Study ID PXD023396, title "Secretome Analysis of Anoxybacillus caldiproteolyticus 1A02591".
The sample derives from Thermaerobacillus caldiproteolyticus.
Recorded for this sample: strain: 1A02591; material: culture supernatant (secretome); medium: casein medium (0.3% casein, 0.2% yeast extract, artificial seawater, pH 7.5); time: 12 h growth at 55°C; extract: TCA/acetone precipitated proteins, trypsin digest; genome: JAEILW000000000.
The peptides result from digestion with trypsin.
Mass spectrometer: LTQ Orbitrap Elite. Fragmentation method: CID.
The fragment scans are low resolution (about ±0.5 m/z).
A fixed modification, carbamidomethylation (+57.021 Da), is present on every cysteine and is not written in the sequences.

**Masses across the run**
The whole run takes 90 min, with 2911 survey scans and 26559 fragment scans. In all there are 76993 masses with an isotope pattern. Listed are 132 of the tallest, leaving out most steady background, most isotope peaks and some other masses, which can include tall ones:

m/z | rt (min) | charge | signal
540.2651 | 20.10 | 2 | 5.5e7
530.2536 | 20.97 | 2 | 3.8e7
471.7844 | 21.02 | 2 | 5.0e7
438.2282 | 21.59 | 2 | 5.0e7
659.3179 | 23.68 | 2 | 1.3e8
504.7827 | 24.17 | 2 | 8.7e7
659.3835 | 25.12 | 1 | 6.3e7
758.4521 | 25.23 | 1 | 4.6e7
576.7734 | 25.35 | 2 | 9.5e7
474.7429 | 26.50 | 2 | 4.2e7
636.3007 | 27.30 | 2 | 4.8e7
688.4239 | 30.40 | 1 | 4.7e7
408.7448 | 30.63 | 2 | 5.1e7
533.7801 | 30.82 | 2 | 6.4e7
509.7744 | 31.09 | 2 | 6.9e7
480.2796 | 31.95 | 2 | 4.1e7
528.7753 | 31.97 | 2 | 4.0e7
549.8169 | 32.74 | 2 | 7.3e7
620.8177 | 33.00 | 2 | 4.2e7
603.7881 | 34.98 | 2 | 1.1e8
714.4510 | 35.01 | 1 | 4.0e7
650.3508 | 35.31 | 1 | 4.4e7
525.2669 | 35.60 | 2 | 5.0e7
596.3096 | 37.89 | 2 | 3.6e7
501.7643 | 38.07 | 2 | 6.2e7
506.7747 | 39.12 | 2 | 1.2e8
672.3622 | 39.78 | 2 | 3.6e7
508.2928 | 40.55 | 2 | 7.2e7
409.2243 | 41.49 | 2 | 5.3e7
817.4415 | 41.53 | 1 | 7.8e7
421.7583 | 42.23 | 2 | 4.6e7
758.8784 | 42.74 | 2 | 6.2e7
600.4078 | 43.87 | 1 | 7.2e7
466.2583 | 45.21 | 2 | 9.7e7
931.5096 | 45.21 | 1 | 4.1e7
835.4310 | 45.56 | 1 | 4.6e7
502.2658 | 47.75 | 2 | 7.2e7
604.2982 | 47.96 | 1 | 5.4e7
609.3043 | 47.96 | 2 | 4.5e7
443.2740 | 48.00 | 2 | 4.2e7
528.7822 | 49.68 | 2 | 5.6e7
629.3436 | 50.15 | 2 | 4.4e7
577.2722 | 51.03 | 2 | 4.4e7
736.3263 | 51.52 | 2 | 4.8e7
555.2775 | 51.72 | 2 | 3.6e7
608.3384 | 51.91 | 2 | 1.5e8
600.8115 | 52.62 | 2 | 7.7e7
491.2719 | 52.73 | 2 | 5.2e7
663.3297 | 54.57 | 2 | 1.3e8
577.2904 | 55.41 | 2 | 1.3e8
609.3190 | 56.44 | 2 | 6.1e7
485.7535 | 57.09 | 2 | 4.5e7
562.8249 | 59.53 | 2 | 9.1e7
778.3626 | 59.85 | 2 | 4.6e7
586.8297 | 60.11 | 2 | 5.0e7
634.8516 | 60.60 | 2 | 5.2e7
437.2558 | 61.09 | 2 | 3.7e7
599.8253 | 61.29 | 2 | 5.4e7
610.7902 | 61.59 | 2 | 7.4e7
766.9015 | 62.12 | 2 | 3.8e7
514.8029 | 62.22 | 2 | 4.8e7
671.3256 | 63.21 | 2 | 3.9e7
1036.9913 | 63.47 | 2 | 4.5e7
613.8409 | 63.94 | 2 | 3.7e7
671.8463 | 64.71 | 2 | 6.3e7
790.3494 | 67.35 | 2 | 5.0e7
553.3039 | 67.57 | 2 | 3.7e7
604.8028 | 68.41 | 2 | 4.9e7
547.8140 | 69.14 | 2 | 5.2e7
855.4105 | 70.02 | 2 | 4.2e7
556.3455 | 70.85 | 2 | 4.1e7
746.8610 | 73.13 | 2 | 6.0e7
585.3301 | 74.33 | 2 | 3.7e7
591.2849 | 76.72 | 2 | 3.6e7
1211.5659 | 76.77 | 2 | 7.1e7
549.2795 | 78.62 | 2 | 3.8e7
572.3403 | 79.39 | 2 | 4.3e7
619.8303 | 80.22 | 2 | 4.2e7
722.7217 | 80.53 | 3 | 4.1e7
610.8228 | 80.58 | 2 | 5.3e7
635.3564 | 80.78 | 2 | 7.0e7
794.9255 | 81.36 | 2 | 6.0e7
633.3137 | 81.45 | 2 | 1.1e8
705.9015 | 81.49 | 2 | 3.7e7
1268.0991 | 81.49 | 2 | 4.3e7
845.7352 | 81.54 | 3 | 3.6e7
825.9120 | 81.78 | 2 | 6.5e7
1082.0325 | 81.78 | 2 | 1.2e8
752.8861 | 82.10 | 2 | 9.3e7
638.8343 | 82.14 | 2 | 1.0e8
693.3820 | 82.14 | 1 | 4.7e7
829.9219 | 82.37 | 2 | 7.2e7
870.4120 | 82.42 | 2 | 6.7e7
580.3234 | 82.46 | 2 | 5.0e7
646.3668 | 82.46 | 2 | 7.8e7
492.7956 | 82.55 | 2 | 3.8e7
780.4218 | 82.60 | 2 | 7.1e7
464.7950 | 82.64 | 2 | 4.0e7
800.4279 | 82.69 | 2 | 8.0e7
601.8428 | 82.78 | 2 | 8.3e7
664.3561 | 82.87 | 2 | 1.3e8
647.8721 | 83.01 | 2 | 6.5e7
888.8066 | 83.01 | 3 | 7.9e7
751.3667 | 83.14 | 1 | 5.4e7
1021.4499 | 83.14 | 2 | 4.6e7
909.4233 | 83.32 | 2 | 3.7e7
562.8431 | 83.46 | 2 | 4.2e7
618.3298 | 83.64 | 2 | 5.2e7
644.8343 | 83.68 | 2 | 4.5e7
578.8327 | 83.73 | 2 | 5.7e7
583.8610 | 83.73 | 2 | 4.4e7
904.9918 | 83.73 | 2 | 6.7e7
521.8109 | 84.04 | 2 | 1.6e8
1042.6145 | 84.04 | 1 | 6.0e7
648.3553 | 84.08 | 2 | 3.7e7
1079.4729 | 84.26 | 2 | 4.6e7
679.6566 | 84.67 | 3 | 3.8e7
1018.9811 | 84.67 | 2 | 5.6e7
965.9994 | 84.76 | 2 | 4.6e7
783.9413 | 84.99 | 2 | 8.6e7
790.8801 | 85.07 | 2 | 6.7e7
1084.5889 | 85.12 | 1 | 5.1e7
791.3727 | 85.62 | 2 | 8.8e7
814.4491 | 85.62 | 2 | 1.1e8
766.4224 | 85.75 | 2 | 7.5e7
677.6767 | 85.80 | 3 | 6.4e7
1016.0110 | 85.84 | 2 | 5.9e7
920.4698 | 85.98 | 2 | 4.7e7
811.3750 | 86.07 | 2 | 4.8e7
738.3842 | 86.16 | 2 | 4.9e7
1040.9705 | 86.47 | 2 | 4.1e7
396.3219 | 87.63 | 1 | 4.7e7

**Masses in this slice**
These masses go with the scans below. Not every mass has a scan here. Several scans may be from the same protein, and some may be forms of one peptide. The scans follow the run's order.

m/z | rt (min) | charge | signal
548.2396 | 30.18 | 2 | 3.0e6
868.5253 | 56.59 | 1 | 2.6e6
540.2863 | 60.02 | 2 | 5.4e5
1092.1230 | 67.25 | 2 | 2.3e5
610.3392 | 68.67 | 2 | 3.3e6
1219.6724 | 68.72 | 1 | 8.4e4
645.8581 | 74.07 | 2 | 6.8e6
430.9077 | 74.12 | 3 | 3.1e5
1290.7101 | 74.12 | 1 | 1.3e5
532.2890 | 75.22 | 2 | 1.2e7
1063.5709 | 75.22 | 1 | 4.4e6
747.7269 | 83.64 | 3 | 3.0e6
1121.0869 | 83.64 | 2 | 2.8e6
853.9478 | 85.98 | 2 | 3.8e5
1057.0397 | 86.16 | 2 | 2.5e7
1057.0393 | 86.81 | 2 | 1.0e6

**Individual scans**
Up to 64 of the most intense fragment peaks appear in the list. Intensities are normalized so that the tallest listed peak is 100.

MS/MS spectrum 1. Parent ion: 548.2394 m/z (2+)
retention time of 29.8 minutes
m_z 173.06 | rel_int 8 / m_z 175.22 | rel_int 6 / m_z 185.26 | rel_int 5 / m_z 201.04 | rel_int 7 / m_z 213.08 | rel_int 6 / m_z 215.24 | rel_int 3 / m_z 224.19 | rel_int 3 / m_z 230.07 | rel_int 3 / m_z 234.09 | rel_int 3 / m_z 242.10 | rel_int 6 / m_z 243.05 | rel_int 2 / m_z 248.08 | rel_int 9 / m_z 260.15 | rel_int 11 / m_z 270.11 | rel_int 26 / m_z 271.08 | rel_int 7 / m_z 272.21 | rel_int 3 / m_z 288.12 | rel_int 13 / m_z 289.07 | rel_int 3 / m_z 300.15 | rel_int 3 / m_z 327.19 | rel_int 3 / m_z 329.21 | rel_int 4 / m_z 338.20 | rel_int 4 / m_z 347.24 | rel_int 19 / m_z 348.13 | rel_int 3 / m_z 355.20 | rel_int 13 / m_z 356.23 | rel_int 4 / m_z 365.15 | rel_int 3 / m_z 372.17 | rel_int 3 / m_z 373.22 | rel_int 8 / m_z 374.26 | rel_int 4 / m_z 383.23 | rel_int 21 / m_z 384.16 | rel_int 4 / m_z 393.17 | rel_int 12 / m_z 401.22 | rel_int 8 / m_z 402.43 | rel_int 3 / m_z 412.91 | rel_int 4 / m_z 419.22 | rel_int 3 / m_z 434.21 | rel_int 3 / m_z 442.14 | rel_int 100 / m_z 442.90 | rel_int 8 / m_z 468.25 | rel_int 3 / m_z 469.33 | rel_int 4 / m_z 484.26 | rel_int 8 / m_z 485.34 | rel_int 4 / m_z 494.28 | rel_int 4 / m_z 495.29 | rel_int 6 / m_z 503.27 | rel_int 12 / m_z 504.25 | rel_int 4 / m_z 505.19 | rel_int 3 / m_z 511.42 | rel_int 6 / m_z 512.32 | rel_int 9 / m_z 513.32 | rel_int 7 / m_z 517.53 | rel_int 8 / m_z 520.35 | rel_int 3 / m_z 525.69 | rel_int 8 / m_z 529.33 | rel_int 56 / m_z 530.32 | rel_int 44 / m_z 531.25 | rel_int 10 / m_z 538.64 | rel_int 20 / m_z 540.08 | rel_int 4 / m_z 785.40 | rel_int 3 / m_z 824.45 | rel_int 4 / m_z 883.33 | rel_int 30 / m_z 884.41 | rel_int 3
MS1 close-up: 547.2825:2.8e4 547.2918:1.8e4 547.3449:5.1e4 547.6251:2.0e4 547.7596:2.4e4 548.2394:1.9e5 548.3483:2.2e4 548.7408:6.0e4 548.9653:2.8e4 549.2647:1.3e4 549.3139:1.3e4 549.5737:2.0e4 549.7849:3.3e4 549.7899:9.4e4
Ion assignments: none made
Call: no reliable match

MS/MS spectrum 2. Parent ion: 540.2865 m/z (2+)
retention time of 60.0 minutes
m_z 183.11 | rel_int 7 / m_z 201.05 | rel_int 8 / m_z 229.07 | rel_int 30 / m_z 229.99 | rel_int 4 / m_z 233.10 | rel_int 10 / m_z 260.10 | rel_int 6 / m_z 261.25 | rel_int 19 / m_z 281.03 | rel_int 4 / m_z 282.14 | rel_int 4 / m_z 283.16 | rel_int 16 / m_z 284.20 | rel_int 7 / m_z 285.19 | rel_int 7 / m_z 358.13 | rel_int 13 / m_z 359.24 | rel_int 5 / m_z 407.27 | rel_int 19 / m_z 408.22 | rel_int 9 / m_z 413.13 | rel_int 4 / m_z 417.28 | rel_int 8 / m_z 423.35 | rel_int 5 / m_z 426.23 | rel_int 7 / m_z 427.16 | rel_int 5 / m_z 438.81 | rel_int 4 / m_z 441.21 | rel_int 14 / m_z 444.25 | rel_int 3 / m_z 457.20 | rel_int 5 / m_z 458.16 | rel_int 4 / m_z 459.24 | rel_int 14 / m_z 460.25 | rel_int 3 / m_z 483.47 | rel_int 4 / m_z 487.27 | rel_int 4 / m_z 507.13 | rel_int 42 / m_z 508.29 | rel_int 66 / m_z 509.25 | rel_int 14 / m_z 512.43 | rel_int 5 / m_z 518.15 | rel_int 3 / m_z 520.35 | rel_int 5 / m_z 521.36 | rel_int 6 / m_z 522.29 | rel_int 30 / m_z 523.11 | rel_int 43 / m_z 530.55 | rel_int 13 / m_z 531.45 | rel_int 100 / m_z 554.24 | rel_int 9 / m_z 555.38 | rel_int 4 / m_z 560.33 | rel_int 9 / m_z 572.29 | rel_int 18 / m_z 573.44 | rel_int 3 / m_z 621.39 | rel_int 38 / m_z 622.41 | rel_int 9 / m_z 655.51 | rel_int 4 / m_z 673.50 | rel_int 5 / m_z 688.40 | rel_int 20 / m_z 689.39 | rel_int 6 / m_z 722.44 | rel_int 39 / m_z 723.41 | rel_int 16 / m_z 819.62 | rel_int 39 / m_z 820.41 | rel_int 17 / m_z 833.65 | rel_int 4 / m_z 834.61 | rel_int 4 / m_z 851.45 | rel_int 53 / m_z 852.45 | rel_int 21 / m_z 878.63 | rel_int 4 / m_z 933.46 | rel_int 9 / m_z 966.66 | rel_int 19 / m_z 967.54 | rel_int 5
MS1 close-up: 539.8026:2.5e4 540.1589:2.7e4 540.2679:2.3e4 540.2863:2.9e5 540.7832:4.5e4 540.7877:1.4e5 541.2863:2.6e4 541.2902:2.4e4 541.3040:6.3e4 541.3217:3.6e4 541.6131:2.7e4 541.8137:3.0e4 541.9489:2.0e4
Ion assignments: 229.07 is b2+, 260.10 is y2+, 358.13 is b3+, 407.27 is y3+, 426.23 is y7++, 441.21 is b4-H2O+, 459.24 is b4+, 460.25 is b4+ 13C, 508.29 is y4+, 509.25 is y4+ 13C, 531.45 is prec-H2O++, 554.24 is b5-H2O+, 555.38 is b5-H2O+ 13C, 572.29 is b5+, 573.44 is b5+ 13C, 621.39 is y5+, 622.41 is y5+ 13C, 673.50 is b6+, 722.44 is y6+, 723.41 is y6+ 13C, 820.41 is b7+, 851.45 is y7+, 852.45 is y7+ 13C, 933.46 is b8+, 966.66 is y8+, 967.54 is y8+ 13C
Call: LDETLTM(ox)LK (99%)
From: Endoglucanase (HNR31_000514, A0A7V9Z474, Thermaerobacillus caldiproteolyticus)

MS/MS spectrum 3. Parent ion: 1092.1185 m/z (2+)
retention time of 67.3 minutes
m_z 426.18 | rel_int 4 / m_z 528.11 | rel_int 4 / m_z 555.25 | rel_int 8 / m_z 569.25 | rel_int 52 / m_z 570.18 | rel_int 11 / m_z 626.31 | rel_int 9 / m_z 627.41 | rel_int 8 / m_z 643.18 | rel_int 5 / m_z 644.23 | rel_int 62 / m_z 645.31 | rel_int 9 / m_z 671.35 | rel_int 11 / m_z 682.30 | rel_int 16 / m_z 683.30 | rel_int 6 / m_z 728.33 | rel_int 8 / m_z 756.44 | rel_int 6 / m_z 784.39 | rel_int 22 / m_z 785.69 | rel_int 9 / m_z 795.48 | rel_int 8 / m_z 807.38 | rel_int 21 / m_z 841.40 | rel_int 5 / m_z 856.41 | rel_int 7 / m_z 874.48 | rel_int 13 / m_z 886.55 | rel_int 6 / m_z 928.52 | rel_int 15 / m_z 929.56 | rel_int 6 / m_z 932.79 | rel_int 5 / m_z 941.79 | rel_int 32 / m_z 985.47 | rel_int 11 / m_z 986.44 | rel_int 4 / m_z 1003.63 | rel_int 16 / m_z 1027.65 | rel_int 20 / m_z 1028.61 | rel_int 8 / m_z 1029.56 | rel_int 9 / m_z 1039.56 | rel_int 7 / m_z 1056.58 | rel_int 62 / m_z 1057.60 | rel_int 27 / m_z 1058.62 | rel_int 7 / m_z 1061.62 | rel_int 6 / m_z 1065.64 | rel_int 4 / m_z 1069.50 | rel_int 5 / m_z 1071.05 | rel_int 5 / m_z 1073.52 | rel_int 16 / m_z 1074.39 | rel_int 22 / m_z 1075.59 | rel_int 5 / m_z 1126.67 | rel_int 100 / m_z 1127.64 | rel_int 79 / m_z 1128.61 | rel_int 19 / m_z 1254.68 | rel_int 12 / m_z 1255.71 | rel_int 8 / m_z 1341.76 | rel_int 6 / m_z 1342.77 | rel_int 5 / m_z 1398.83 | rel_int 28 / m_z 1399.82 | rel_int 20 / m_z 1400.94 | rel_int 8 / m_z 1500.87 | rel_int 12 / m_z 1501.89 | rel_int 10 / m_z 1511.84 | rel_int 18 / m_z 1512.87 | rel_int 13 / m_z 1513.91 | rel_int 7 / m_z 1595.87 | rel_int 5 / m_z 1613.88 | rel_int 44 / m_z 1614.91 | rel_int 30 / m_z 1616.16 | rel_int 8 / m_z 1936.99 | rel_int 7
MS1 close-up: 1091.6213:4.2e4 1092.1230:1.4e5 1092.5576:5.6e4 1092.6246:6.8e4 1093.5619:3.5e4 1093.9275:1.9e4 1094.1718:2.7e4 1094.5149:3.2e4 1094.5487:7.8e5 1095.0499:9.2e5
Ion assignments: 555.25 is b6-NH3+, 569.25 is y5+, 570.18 is y5+ 13C, 626.31 is b13++, 671.35 is b7+, 682.30 is y6+, 683.30 is y6+ 13C, 784.39 is b8+, 795.48 is y7+, 807.38 is b16++, 841.40 is b9+, 928.52 is b10+, 929.56 is b10+ 13C, 941.79 is y18++, 1027.65 is y20++, 1029.56 is y9+, 1039.56 is b11-NH3+, 1056.58 is b11+, 1057.60 is b11+ 13C, 1126.67 is y10+, 1127.64 is y10+ 13C, 1254.68 is y11+, 1255.71 is y11+ 13C, 1341.76 is y12+, 1342.77 is y12+ 13C, 1398.83 is y13+, 1399.82 is y13+ 13C, 1500.87 is b15+, 1501.89 is b15+ 13C, 1511.84 is y14+, 1512.87 is y14+ 13C, 1595.87 is b16-H2O+, 1613.88 is b16+, 1614.91 is b16+ 13C, 1936.99 is b19+
Call: KGDITGVIGSKPPHILPPEAR isolated at M+1 (99%)
From: Endoglucanase (HNR31_000514, A0A7V9Z474, Thermaerobacillus caldiproteolyticus)

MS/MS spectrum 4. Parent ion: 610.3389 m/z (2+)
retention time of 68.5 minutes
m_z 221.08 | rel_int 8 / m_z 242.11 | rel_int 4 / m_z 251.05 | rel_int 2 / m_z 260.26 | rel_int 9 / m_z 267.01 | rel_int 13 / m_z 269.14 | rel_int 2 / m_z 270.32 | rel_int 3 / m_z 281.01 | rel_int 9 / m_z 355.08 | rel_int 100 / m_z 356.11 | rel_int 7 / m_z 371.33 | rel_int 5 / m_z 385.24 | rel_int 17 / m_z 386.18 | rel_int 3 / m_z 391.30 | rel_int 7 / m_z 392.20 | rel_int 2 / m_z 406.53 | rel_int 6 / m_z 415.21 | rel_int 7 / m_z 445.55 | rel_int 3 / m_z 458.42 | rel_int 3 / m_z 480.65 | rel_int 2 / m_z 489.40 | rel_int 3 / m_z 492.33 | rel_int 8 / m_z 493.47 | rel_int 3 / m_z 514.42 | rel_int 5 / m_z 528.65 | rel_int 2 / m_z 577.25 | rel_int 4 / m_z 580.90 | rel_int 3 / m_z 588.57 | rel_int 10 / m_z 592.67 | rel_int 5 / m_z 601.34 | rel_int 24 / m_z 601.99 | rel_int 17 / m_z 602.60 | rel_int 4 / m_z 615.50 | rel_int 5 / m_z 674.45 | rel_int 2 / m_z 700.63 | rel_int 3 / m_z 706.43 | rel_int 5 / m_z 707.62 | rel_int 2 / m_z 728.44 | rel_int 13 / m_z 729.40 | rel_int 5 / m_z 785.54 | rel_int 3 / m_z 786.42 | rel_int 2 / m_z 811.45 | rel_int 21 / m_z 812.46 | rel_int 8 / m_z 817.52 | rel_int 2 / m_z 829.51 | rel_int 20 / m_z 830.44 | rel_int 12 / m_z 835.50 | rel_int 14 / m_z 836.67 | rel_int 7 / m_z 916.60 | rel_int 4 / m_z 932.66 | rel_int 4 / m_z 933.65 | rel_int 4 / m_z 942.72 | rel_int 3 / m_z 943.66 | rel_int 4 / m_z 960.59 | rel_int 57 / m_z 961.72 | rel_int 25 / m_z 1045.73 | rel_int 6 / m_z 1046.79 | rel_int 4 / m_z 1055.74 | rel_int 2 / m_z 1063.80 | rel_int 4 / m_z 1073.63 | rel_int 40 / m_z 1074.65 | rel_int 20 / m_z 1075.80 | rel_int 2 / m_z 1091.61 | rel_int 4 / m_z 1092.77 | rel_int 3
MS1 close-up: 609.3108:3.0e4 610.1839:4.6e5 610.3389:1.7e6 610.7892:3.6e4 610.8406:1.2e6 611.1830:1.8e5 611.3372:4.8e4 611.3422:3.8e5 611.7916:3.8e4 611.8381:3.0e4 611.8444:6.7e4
Relative to scan 2, this peptide measures about 140.10 Da heavier. Recurring here: scan 2's y2+. Moved by the same mass: scan 2's b7+ to 960.59 (b8+ here), b8+ to 1073.63 (b9+ here).
Ion assignments: 260.26 is y2+, 270.32 is b2+, 385.24 is b3+, 386.18 is b3+ 13C, 391.30 is y3+, 392.20 is y3+ 13C, 492.33 is y4+, 493.47 is y4+ 13C, 514.42 is b4+, 601.34 is prec-H2O++, 615.50 is b5+, 706.43 is y6+, 707.62 is y6+ 13C, 728.44 is b6+, 729.40 is b6+ 13C, 811.45 is b7-H2O+, 817.52 is y7-H2O+, 829.51 is b7+, 830.44 is b7+ 13C, 835.50 is y7+, 836.67 is y7+ 13C, 960.59 is b8+, 961.72 is b8+ 13C, 1073.63 is b9+, 1074.65 is b9+ 13C
Call: RLDETLTMLK (99%)
From: Endoglucanase (HNR31_000514, A0A7V9Z474, Thermaerobacillus caldiproteolyticus)

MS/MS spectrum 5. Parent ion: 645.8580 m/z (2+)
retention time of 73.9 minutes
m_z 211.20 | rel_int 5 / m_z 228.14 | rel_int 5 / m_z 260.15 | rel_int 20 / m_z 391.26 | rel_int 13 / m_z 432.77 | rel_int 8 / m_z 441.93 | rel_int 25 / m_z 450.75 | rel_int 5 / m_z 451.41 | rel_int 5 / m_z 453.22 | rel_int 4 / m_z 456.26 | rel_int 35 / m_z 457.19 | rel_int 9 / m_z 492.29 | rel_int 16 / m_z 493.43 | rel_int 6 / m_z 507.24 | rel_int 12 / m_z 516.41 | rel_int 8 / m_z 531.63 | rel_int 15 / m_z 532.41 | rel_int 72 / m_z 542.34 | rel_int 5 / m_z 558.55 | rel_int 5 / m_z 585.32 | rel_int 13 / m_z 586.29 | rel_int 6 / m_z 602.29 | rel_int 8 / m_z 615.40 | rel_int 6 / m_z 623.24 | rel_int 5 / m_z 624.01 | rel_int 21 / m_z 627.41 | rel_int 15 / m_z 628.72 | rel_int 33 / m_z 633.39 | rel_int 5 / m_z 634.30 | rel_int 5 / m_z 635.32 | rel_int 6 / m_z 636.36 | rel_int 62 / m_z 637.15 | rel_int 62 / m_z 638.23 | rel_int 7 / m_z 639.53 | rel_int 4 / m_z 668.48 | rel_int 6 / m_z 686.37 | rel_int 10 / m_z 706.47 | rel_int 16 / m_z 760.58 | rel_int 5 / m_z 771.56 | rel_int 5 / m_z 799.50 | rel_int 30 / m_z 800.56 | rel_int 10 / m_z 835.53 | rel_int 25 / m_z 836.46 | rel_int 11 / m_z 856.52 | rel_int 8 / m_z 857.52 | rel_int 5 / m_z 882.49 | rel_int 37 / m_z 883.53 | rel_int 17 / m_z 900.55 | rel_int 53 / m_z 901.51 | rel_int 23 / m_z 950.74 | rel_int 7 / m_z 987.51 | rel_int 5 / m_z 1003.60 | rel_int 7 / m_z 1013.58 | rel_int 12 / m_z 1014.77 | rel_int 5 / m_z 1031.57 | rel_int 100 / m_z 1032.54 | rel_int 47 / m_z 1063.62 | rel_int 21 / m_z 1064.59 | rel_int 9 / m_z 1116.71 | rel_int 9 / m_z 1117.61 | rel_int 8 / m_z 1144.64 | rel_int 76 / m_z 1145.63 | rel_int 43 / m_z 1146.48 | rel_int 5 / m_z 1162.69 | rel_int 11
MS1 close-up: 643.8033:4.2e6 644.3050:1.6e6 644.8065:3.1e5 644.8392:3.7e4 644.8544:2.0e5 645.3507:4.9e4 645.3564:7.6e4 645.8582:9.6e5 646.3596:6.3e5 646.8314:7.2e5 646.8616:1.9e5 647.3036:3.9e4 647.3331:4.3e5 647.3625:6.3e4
Compared with scan 4, the neutral mass is about 71.04 Da heavier. Recurring here: that scan's y2+, y3+, y4+, y6+ and y7+. Shifted by that mass: scan 4's b3+ to 456.26 (b4+ here), b4+ to 585.32 (b5+ here), b5+ to 686.37 (b6+ here), b6+ to 799.50 (b7+ here), b7+ to 900.55 (b8+ here).
Ion assignments: 211.20 is b2-NH3+, 228.14 is b2+, 260.15 is y2+, 391.26 is y3+, 450.75 is b8++, 456.26 is b4+, 457.19 is b4+ 13C, 492.29 is y4+, 493.43 is y4+ 13C, 532.41 is y9++, 585.32 is b5+, 586.29 is b5+ 13C, 636.36 is prec-H2O++, 668.48 is b6-H2O+, 686.37 is b6+, 706.47 is y6+, 771.56 is a7+, 799.50 is b7+, 800.56 is b7+ 13C, 835.53 is y7+, 836.46 is y7+ 13C, 882.49 is b8-H2O+, 900.55 is b8+, 901.51 is b8+ 13C, 1003.60 is a9+, 1013.58 is b9-H2O+, 1014.77 is b9-H2O+ 13C, 1031.57 is b9+, 1032.54 is b9+ 13C, 1063.62 is y9+, 1064.59 is y9+ 13C, 1144.64 is b10+, 1145.63 is b10+ 13C
Call: ARLDETLTMLK (99%)
From: Endoglucanase (HNR31_000514, A0A7V9Z474, Thermaerobacillus caldiproteolyticus)

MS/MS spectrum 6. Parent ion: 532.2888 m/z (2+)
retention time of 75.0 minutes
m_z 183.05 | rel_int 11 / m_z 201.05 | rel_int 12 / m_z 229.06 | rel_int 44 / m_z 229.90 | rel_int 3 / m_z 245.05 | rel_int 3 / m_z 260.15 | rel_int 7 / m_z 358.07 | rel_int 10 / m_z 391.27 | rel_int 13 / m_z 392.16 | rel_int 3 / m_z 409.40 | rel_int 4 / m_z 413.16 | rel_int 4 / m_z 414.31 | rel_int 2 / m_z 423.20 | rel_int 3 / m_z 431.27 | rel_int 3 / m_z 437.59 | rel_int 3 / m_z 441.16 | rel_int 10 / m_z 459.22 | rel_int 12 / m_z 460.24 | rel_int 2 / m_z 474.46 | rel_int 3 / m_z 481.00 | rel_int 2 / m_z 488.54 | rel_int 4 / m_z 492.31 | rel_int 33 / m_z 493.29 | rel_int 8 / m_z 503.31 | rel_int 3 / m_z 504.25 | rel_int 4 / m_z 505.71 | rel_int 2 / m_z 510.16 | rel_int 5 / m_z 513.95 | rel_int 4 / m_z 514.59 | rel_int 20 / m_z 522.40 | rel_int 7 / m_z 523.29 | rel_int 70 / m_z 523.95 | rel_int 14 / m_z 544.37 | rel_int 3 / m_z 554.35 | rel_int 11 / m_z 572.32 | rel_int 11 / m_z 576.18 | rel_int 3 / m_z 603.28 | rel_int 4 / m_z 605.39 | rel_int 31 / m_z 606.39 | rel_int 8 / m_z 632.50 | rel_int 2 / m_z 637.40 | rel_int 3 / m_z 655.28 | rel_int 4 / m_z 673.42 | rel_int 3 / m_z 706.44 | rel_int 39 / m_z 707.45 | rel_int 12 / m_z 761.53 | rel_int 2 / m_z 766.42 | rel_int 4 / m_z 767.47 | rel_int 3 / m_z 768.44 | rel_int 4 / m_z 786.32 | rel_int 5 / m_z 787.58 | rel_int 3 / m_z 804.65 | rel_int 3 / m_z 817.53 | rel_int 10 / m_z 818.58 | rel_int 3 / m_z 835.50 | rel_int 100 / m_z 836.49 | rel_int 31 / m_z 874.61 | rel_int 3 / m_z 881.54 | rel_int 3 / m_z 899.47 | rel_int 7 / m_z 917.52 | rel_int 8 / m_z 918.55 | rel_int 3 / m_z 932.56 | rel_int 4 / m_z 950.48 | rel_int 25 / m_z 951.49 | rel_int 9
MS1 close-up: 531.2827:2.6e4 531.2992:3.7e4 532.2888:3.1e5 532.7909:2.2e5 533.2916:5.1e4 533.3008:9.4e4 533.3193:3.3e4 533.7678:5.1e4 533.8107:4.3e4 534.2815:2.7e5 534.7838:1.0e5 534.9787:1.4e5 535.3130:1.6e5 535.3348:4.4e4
Against scan 2, the neutral mass is about 16.00 Da lighter. The peaks in common include that scan's b2+, b3+, b4+, b5+, b6+ and y2+. Shifted by that mass: scan 2's b8+ to 917.52, y3+ to 391.27, y4+ to 492.31, y5+ to 605.39, y6+ to 706.44.
Ion assignments: 201.05 is a2+, 229.06 is b2+, 260.15 is y2+, 358.07 is b3+, 391.27 is y3+, 392.16 is y3+ 13C, 431.27 is a4+, 441.16 is b4-H2O+, 459.22 is b4+, 460.24 is b4+ 13C, 492.31 is y4+, 493.29 is y4+ 13C, 523.29 is prec-H2O++, 544.37 is a5+, 554.35 is b5-H2O+, 572.32 is b5+, 605.39 is y5+, 606.39 is y5+ 13C, 655.28 is b6-H2O+, 673.42 is b6+, 706.44 is y6+, 707.45 is y6+ 13C, 786.32 is b7-H2O+, 817.53 is y7-H2O+, 818.58 is y7-H2O+ 13C, 835.50 is y7+, 836.49 is y7+ 13C, 899.47 is b8-H2O+, 917.52 is b8+, 918.55 is b8+ 13C, 932.56 is y8-H2O+, 950.48 is y8+, 951.49 is y8+ 13C
Call: LDETLTMLK (99%)
From: Endoglucanase (HNR31_000514, A0A7V9Z474, Thermaerobacillus caldiproteolyticus)

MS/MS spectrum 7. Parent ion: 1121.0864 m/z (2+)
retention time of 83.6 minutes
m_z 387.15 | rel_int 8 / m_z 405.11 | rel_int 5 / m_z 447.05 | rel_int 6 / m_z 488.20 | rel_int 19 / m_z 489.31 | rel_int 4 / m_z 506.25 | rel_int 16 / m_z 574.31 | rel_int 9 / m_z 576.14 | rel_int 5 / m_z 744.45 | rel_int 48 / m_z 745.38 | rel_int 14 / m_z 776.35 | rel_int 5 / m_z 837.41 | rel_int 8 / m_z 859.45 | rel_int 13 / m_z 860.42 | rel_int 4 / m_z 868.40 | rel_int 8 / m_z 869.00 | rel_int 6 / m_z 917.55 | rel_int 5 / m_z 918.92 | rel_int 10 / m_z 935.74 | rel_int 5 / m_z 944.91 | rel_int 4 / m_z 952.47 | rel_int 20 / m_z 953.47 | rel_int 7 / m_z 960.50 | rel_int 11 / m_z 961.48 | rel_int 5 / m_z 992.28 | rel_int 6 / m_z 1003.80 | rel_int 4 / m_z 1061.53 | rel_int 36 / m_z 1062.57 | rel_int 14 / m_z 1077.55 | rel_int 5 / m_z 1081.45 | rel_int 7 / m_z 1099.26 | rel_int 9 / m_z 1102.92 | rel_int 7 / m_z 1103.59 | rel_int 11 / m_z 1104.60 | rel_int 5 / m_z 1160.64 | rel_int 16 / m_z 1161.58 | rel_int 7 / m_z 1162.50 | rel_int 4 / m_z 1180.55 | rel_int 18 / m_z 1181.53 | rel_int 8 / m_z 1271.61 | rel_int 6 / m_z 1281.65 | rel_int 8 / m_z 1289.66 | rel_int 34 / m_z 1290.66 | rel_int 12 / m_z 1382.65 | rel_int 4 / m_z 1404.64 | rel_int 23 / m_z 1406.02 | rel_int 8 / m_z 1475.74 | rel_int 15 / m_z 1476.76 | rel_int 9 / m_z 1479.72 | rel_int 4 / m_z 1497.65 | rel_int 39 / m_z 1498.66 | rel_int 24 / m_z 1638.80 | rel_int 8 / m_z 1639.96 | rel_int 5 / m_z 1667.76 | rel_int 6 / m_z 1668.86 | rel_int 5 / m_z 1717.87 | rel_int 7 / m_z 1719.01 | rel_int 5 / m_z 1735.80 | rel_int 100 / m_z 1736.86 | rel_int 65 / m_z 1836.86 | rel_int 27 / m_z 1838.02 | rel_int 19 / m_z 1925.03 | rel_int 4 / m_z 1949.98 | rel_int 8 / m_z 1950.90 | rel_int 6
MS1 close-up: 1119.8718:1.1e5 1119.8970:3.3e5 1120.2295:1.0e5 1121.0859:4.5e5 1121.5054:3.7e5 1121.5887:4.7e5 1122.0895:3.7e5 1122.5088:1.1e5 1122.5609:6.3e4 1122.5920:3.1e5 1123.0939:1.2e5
Ion assignments: 387.15 is b3-H2O+, 405.11 is b3+, 488.20 is b4-H2O+, 506.25 is b4+, 574.31 is y6+, 744.45 is y8+, 745.38 is y8+ 13C, 837.41 is b7+, 859.45 is y9+, 860.42 is y9+ 13C, 868.40 is y17++, 918.92 is y18++, 952.47 is b8+, 953.47 is b8+ 13C, 960.50 is y10+, 961.48 is y10+ 13C, 1061.53 is y11+, 1062.57 is y11+ 13C, 1081.45 is b9+, 1160.64 is y12+, 1161.58 is y12+ 13C, 1180.55 is b10+, 1181.53 is b10+ 13C, 1271.61 is y13-H2O+, 1281.65 is b11+, 1289.66 is y13+, 1290.66 is y13+ 13C, 1382.65 is b12+, 1404.64 is y14+, 1475.74 is y15+, 1476.76 is y15+ 13C, 1479.72 is b13-H2O+, 1497.65 is b13+, 1498.66 is b13+ 13C, 1638.80 is y16+, 1639.96 is y16+ 13C, 1667.76 is b15+, 1668.86 is b15+ 13C, 1717.87 is y17-H2O+, 1719.01 is y17-H2O+ 13C, 1735.80 is y17+, 1736.86 is y17+ 13C, 1836.86 is y18+, 1838.02 is y18+ 13C, 1925.03 is b18+, 1949.98 is y19+, 1950.90 is y19+ 13C
Call: KYITPYADEVTTDGLGSLVAK (99%)
From: Endoglucanase (HNR31_000514, A0A7V9Z474, Thermaerobacillus caldiproteolyticus)

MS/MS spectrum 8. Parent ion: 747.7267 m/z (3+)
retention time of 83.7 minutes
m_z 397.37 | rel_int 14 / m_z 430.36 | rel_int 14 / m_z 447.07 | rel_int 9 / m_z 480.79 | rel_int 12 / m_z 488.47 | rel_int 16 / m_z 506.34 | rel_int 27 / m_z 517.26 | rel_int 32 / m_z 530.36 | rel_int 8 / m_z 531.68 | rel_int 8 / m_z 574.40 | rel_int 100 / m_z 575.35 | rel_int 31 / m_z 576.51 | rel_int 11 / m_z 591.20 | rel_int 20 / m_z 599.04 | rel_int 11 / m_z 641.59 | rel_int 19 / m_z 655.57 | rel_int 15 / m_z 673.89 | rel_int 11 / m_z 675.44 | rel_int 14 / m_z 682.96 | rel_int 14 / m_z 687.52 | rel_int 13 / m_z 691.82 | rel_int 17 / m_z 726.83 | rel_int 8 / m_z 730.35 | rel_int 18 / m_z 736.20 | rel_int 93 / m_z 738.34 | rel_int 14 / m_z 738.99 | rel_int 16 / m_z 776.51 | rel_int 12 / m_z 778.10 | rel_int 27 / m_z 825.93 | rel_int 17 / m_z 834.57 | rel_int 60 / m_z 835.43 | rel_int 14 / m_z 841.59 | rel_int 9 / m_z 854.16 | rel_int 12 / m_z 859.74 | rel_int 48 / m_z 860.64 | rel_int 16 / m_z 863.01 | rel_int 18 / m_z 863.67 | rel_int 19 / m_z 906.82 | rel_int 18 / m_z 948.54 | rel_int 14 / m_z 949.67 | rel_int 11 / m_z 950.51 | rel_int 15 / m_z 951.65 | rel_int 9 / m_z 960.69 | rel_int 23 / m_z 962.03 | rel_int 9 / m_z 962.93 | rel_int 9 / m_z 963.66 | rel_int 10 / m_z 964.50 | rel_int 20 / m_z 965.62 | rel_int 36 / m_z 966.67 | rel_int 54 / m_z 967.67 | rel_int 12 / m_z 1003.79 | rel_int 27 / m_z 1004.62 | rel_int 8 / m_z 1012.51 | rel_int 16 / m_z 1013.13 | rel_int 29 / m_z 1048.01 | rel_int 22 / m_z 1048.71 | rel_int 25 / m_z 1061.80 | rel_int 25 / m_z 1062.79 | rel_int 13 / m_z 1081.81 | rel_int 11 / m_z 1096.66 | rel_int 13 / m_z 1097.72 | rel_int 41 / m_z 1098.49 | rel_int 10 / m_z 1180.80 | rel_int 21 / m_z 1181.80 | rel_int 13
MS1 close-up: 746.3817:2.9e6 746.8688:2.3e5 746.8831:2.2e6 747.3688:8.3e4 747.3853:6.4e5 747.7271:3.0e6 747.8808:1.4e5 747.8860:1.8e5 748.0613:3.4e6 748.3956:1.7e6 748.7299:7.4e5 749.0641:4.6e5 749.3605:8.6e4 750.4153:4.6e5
The same neutral mass as scan 7, in a different charge state and at about the same time. The peaks in common include scan 7's b4+, b9+, b10+, y6+, y9+, y10+ and y11+.
Ion assignments: 430.36 is y4+, 488.47 is b4-H2O+, 506.34 is b4+, 517.26 is y5+, 531.68 is y11++, 574.40 is y6+, 575.35 is y6+ 13C, 591.20 is b10++, 641.59 is b11++, 687.52 is y7+, 726.83 is y8-H2O+, 778.10 is b14++, 834.57 is b15++, 841.59 is y9-H2O+, 859.74 is y9+, 860.64 is y9+ 13C, 863.01 is b16++, 906.82 is b17++, 960.69 is y10+, 966.67 is y19-H2O++, 1061.80 is y11+, 1062.79 is y11+ 13C, 1081.81 is b9+, 1180.80 is b10+, 1181.80 is b10+ 13C
Call: KYITPYADEVTTDGLGSLVAK (99%)
From: Endoglucanase (HNR31_000514, A0A7V9Z474, Thermaerobacillus caldiproteolyticus)

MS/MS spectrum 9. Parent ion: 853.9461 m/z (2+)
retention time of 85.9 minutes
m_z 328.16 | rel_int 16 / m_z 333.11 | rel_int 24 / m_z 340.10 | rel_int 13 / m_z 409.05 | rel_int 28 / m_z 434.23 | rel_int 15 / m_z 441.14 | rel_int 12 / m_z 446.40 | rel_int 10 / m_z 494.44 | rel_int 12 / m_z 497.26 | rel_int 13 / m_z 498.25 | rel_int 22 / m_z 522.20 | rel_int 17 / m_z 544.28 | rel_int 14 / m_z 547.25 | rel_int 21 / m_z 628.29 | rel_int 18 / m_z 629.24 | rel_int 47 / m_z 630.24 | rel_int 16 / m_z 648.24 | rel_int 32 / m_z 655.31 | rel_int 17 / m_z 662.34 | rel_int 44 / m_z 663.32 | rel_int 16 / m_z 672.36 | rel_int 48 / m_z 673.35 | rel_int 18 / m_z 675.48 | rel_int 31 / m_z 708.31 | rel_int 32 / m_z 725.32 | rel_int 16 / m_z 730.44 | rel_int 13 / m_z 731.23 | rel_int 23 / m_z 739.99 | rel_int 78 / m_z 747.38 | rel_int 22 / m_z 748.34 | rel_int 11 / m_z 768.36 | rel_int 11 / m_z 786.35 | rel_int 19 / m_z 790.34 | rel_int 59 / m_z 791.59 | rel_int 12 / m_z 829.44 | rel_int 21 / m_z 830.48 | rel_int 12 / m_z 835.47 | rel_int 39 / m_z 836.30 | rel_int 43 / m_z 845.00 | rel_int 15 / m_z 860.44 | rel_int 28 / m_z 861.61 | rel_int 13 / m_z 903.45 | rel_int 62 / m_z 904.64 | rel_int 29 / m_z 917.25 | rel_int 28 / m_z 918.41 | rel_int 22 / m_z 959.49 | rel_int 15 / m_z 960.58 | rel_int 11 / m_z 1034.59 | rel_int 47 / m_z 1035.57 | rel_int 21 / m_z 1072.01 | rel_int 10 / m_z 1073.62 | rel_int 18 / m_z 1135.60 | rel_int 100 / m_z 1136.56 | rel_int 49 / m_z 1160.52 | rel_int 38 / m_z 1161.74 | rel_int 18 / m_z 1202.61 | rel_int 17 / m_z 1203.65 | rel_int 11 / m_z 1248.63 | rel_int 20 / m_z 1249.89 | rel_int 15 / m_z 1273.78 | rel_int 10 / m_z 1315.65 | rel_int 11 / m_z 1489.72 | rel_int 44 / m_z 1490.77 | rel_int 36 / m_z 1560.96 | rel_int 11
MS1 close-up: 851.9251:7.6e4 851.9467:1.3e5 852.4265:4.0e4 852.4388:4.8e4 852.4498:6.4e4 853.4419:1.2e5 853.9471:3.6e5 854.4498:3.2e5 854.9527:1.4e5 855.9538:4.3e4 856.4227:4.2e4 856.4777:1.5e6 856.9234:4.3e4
Relative to scan 6, the neutral mass is about 643.31 Da heavier. Shifted by that mass: that scan's y2+ to 903.45 (y8+ here), y3+ to 1034.59 (y9+ here), y4+ to 1135.60 (y10+ here), y5+ to 1248.63 (y11+ here).
Ion assignments: 333.11 is y3+, 340.10 is b3-H2O+, 434.23 is y4+, 441.14 is b4-H2O+, 544.28 is a5+, 547.25 is y5+, 655.31 is b6-H2O+, 662.34 is y6+, 663.32 is y6+ 13C, 675.48 is y12++, 739.99 is y13++, 786.35 is b7-H2O+, 790.34 is y7+, 845.00 is prec-H2O++, 903.45 is y8+, 904.64 is y8+ 13C, 1034.59 is y9+, 1035.57 is y9+ 13C, 1135.60 is y10+, 1136.56 is y10+ 13C, 1160.52 is b10+, 1248.63 is y11+, 1489.72 is b13+, 1490.77 is b13+ 13C
Call: LDETLTMLKDLTDAK (99%)
From: Endoglucanase (HNR31_000514, A0A7V9Z474, Thermaerobacillus caldiproteolyticus)

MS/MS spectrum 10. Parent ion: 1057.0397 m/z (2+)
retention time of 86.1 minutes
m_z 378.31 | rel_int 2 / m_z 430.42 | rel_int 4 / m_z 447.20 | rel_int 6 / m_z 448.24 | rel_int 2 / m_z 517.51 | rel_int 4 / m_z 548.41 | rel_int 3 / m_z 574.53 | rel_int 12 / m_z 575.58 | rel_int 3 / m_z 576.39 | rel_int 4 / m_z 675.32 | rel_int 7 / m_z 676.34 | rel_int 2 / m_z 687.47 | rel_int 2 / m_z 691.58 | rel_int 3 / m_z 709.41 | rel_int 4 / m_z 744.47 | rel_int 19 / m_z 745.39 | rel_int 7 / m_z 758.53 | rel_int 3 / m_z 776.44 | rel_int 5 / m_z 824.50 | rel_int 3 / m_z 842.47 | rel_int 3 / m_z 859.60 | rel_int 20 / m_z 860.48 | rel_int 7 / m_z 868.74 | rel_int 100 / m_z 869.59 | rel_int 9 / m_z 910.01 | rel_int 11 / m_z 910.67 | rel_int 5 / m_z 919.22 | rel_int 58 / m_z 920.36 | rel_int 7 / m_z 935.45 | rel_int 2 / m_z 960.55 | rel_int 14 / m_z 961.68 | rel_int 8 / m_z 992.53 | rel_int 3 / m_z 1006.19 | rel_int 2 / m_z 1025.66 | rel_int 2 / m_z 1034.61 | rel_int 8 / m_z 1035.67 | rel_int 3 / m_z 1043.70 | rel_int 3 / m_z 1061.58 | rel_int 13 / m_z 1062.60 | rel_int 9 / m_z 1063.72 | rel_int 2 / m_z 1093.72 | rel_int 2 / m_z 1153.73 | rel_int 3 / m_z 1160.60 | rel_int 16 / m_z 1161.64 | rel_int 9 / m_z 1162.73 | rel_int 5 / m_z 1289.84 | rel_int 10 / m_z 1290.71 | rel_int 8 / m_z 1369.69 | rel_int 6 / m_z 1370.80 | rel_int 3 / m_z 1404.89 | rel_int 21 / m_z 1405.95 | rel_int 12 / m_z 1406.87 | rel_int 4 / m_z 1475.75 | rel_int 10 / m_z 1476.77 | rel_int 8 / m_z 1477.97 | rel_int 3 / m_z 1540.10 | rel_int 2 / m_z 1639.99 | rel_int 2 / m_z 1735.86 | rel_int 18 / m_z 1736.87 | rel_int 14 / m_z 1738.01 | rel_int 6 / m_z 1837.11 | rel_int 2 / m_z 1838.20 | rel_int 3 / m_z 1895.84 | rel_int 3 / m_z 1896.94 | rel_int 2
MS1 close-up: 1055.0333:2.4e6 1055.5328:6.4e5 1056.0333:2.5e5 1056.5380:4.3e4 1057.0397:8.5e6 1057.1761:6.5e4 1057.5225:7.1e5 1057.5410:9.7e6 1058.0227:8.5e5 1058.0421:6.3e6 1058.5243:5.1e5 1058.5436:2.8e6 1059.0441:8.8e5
Relative to scan 7, the neutral mass is about 128.09 Da lighter. Shared peaks include that scan's y11+, y12+, y13+, y14+, y15+, y17+, y17++ and y18++. Moved by the same mass: scan 7's b4+ to 378.31 (b3+ here), b7+ to 709.41 (b6+ here), b8+ to 824.50 (b7+ here), b13+ to 1369.69 (b12+ here).
Ion assignments: 378.31 is b3+, 430.42 is y4+, 447.20 is a4+, 517.51 is y5+, 574.53 is y6+, 575.58 is y6+ 13C, 687.47 is y7+, 709.41 is b6+, 744.47 is y8+, 745.39 is y8+ 13C, 824.50 is b7+, 842.47 is y9-NH3+, 859.60 is y9+ or y17-H2O++, 868.74 is y17++, 910.01 is y18-H2O++, 919.22 is y18++, 935.45 is b8-H2O+, 960.55 is y10+, 961.68 is y10+ 13C, 1034.61 is b9-H2O+, 1035.67 is b9-H2O+ 13C, 1043.70 is y11-H2O+, 1061.58 is y11+, 1062.60 is y11+ 13C, 1160.60 is y12+, 1161.64 is y12+ 13C, 1289.84 is y13+, 1290.71 is y13+ 13C, 1369.69 is b12+, 1370.80 is b12+ 13C, 1404.89 is y14+, 1405.95 is y14+ 13C, 1475.75 is y15+, 1476.77 is y15+ 13C, 1735.86 is y17+, 1736.87 is y17+ 13C, 1895.84 is b18+, 1896.94 is b18+ 13C
Call: YITPYADEVTTDGLGSLVAK (99%)
From: Endoglucanase (HNR31_000514, A0A7V9Z474, Thermaerobacillus caldiproteolyticus)

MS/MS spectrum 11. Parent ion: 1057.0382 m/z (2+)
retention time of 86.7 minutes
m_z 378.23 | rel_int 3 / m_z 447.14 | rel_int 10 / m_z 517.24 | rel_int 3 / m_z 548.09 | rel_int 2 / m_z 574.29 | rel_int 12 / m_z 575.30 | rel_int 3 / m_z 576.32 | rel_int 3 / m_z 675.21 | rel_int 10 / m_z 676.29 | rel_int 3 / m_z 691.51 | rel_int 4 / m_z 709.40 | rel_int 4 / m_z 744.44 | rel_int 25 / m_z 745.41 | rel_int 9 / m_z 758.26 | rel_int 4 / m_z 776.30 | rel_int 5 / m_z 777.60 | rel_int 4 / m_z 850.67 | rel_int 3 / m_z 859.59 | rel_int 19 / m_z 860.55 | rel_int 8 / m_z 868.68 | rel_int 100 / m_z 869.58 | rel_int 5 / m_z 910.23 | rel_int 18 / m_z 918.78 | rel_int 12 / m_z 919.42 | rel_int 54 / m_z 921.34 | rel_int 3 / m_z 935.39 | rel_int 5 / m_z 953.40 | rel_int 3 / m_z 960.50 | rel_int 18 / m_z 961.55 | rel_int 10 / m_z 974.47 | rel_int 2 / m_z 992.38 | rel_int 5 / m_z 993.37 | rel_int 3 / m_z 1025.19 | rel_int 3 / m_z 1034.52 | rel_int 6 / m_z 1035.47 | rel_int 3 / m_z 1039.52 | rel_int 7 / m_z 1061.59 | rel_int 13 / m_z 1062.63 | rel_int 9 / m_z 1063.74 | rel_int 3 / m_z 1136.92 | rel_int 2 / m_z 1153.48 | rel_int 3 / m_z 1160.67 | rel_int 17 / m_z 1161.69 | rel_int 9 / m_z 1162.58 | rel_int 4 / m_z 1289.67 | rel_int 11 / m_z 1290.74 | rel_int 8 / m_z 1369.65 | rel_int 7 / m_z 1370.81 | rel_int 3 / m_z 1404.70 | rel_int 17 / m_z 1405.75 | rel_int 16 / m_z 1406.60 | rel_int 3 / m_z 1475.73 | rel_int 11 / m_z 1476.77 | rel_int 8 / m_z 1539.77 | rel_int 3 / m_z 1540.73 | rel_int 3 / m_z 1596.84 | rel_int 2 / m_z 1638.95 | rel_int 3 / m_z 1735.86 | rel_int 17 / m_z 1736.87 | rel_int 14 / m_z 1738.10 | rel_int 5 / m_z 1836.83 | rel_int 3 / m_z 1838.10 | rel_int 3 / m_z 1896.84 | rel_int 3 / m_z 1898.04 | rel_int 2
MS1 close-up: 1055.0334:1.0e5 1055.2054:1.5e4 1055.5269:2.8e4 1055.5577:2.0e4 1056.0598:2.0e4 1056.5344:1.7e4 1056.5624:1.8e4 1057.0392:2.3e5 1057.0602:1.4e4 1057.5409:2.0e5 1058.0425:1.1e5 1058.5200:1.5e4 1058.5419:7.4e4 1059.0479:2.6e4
The same precursor as scan 10. Shared peaks include scan 10's y11+, y12+, y13+, y14+, y15+, y17+, y17++ and y18++.
Ion assignments: 378.23 is b3+, 447.14 is a4+, 517.24 is y5+, 574.29 is y6+, 575.30 is y6+ 13C, 709.40 is b6+, 744.44 is y8+, 745.41 is y8+ 13C, 859.59 is y9+ or y17-H2O++, 868.68 is y17++, 910.23 is y18-H2O++, 919.42 is y18++, 935.39 is b8-H2O+, 953.40 is b8+, 960.50 is y10+, 961.55 is y10+ 13C, 1034.52 is b9-H2O+, 1061.59 is y11+, 1062.63 is y11+ 13C, 1153.48 is b10+, 1160.67 is y12+, 1161.69 is y12+ 13C, 1289.67 is y13+, 1290.74 is y13+ 13C, 1369.65 is b12+, 1370.81 is b12+ 13C, 1404.70 is y14+, 1405.75 is y14+ 13C, 1475.73 is y15+, 1476.77 is y15+ 13C, 1539.77 is b14+, 1540.73 is b14+ 13C, 1596.84 is b15+, 1638.95 is y16+, 1735.86 is y17+, 1736.87 is y17+ 13C, 1836.83 is y18+
Call: YITPYADEVTTDGLGSLVAK (99%)
From: Endoglucanase (HNR31_000514, A0A7V9Z474, Thermaerobacillus caldiproteolyticus)

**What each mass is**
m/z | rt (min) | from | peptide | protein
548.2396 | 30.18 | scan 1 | unknown | -
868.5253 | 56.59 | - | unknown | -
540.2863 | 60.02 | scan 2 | LDETLTM(ox)LK | Endoglucanase (A0A7V9Z474)
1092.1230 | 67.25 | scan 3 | KGDITGVIGSKPPHILPPEAR isolated at M+1 | Endoglucanase (A0A7V9Z474)
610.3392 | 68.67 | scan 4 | RLDETLTMLK | Endoglucanase (A0A7V9Z474)
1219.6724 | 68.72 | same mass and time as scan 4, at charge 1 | RLDETLTMLK | Endoglucanase (A0A7V9Z474)
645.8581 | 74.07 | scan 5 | ARLDETLTMLK | Endoglucanase (A0A7V9Z474)
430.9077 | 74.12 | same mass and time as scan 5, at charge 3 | ARLDETLTMLK | Endoglucanase (A0A7V9Z474)
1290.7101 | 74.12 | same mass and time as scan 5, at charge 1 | ARLDETLTMLK | Endoglucanase (A0A7V9Z474)
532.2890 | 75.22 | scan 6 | LDETLTMLK | Endoglucanase (A0A7V9Z474)
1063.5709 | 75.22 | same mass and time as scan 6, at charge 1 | LDETLTMLK | Endoglucanase (A0A7V9Z474)
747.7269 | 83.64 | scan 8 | KYITPYADEVTTDGLGSLVAK | Endoglucanase (A0A7V9Z474)
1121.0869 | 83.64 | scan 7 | KYITPYADEVTTDGLGSLVAK | Endoglucanase (A0A7V9Z474)
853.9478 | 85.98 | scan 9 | LDETLTMLKDLTDAK | Endoglucanase (A0A7V9Z474)
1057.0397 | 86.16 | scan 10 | YITPYADEVTTDGLGSLVAK | Endoglucanase (A0A7V9Z474)
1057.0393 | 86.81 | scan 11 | YITPYADEVTTDGLGSLVAK | Endoglucanase (A0A7V9Z474)

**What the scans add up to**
- Scans 2, 3, 4, 5, 6, 7, 8, 9, 10 and 11: 7 peptides of Endoglucanase (HNR31_000514, A0A7V9Z474, Thermaerobacillus caldiproteolyticus). These scans cover residues 2-18, 33-53 and 109-129 of its 362 residues.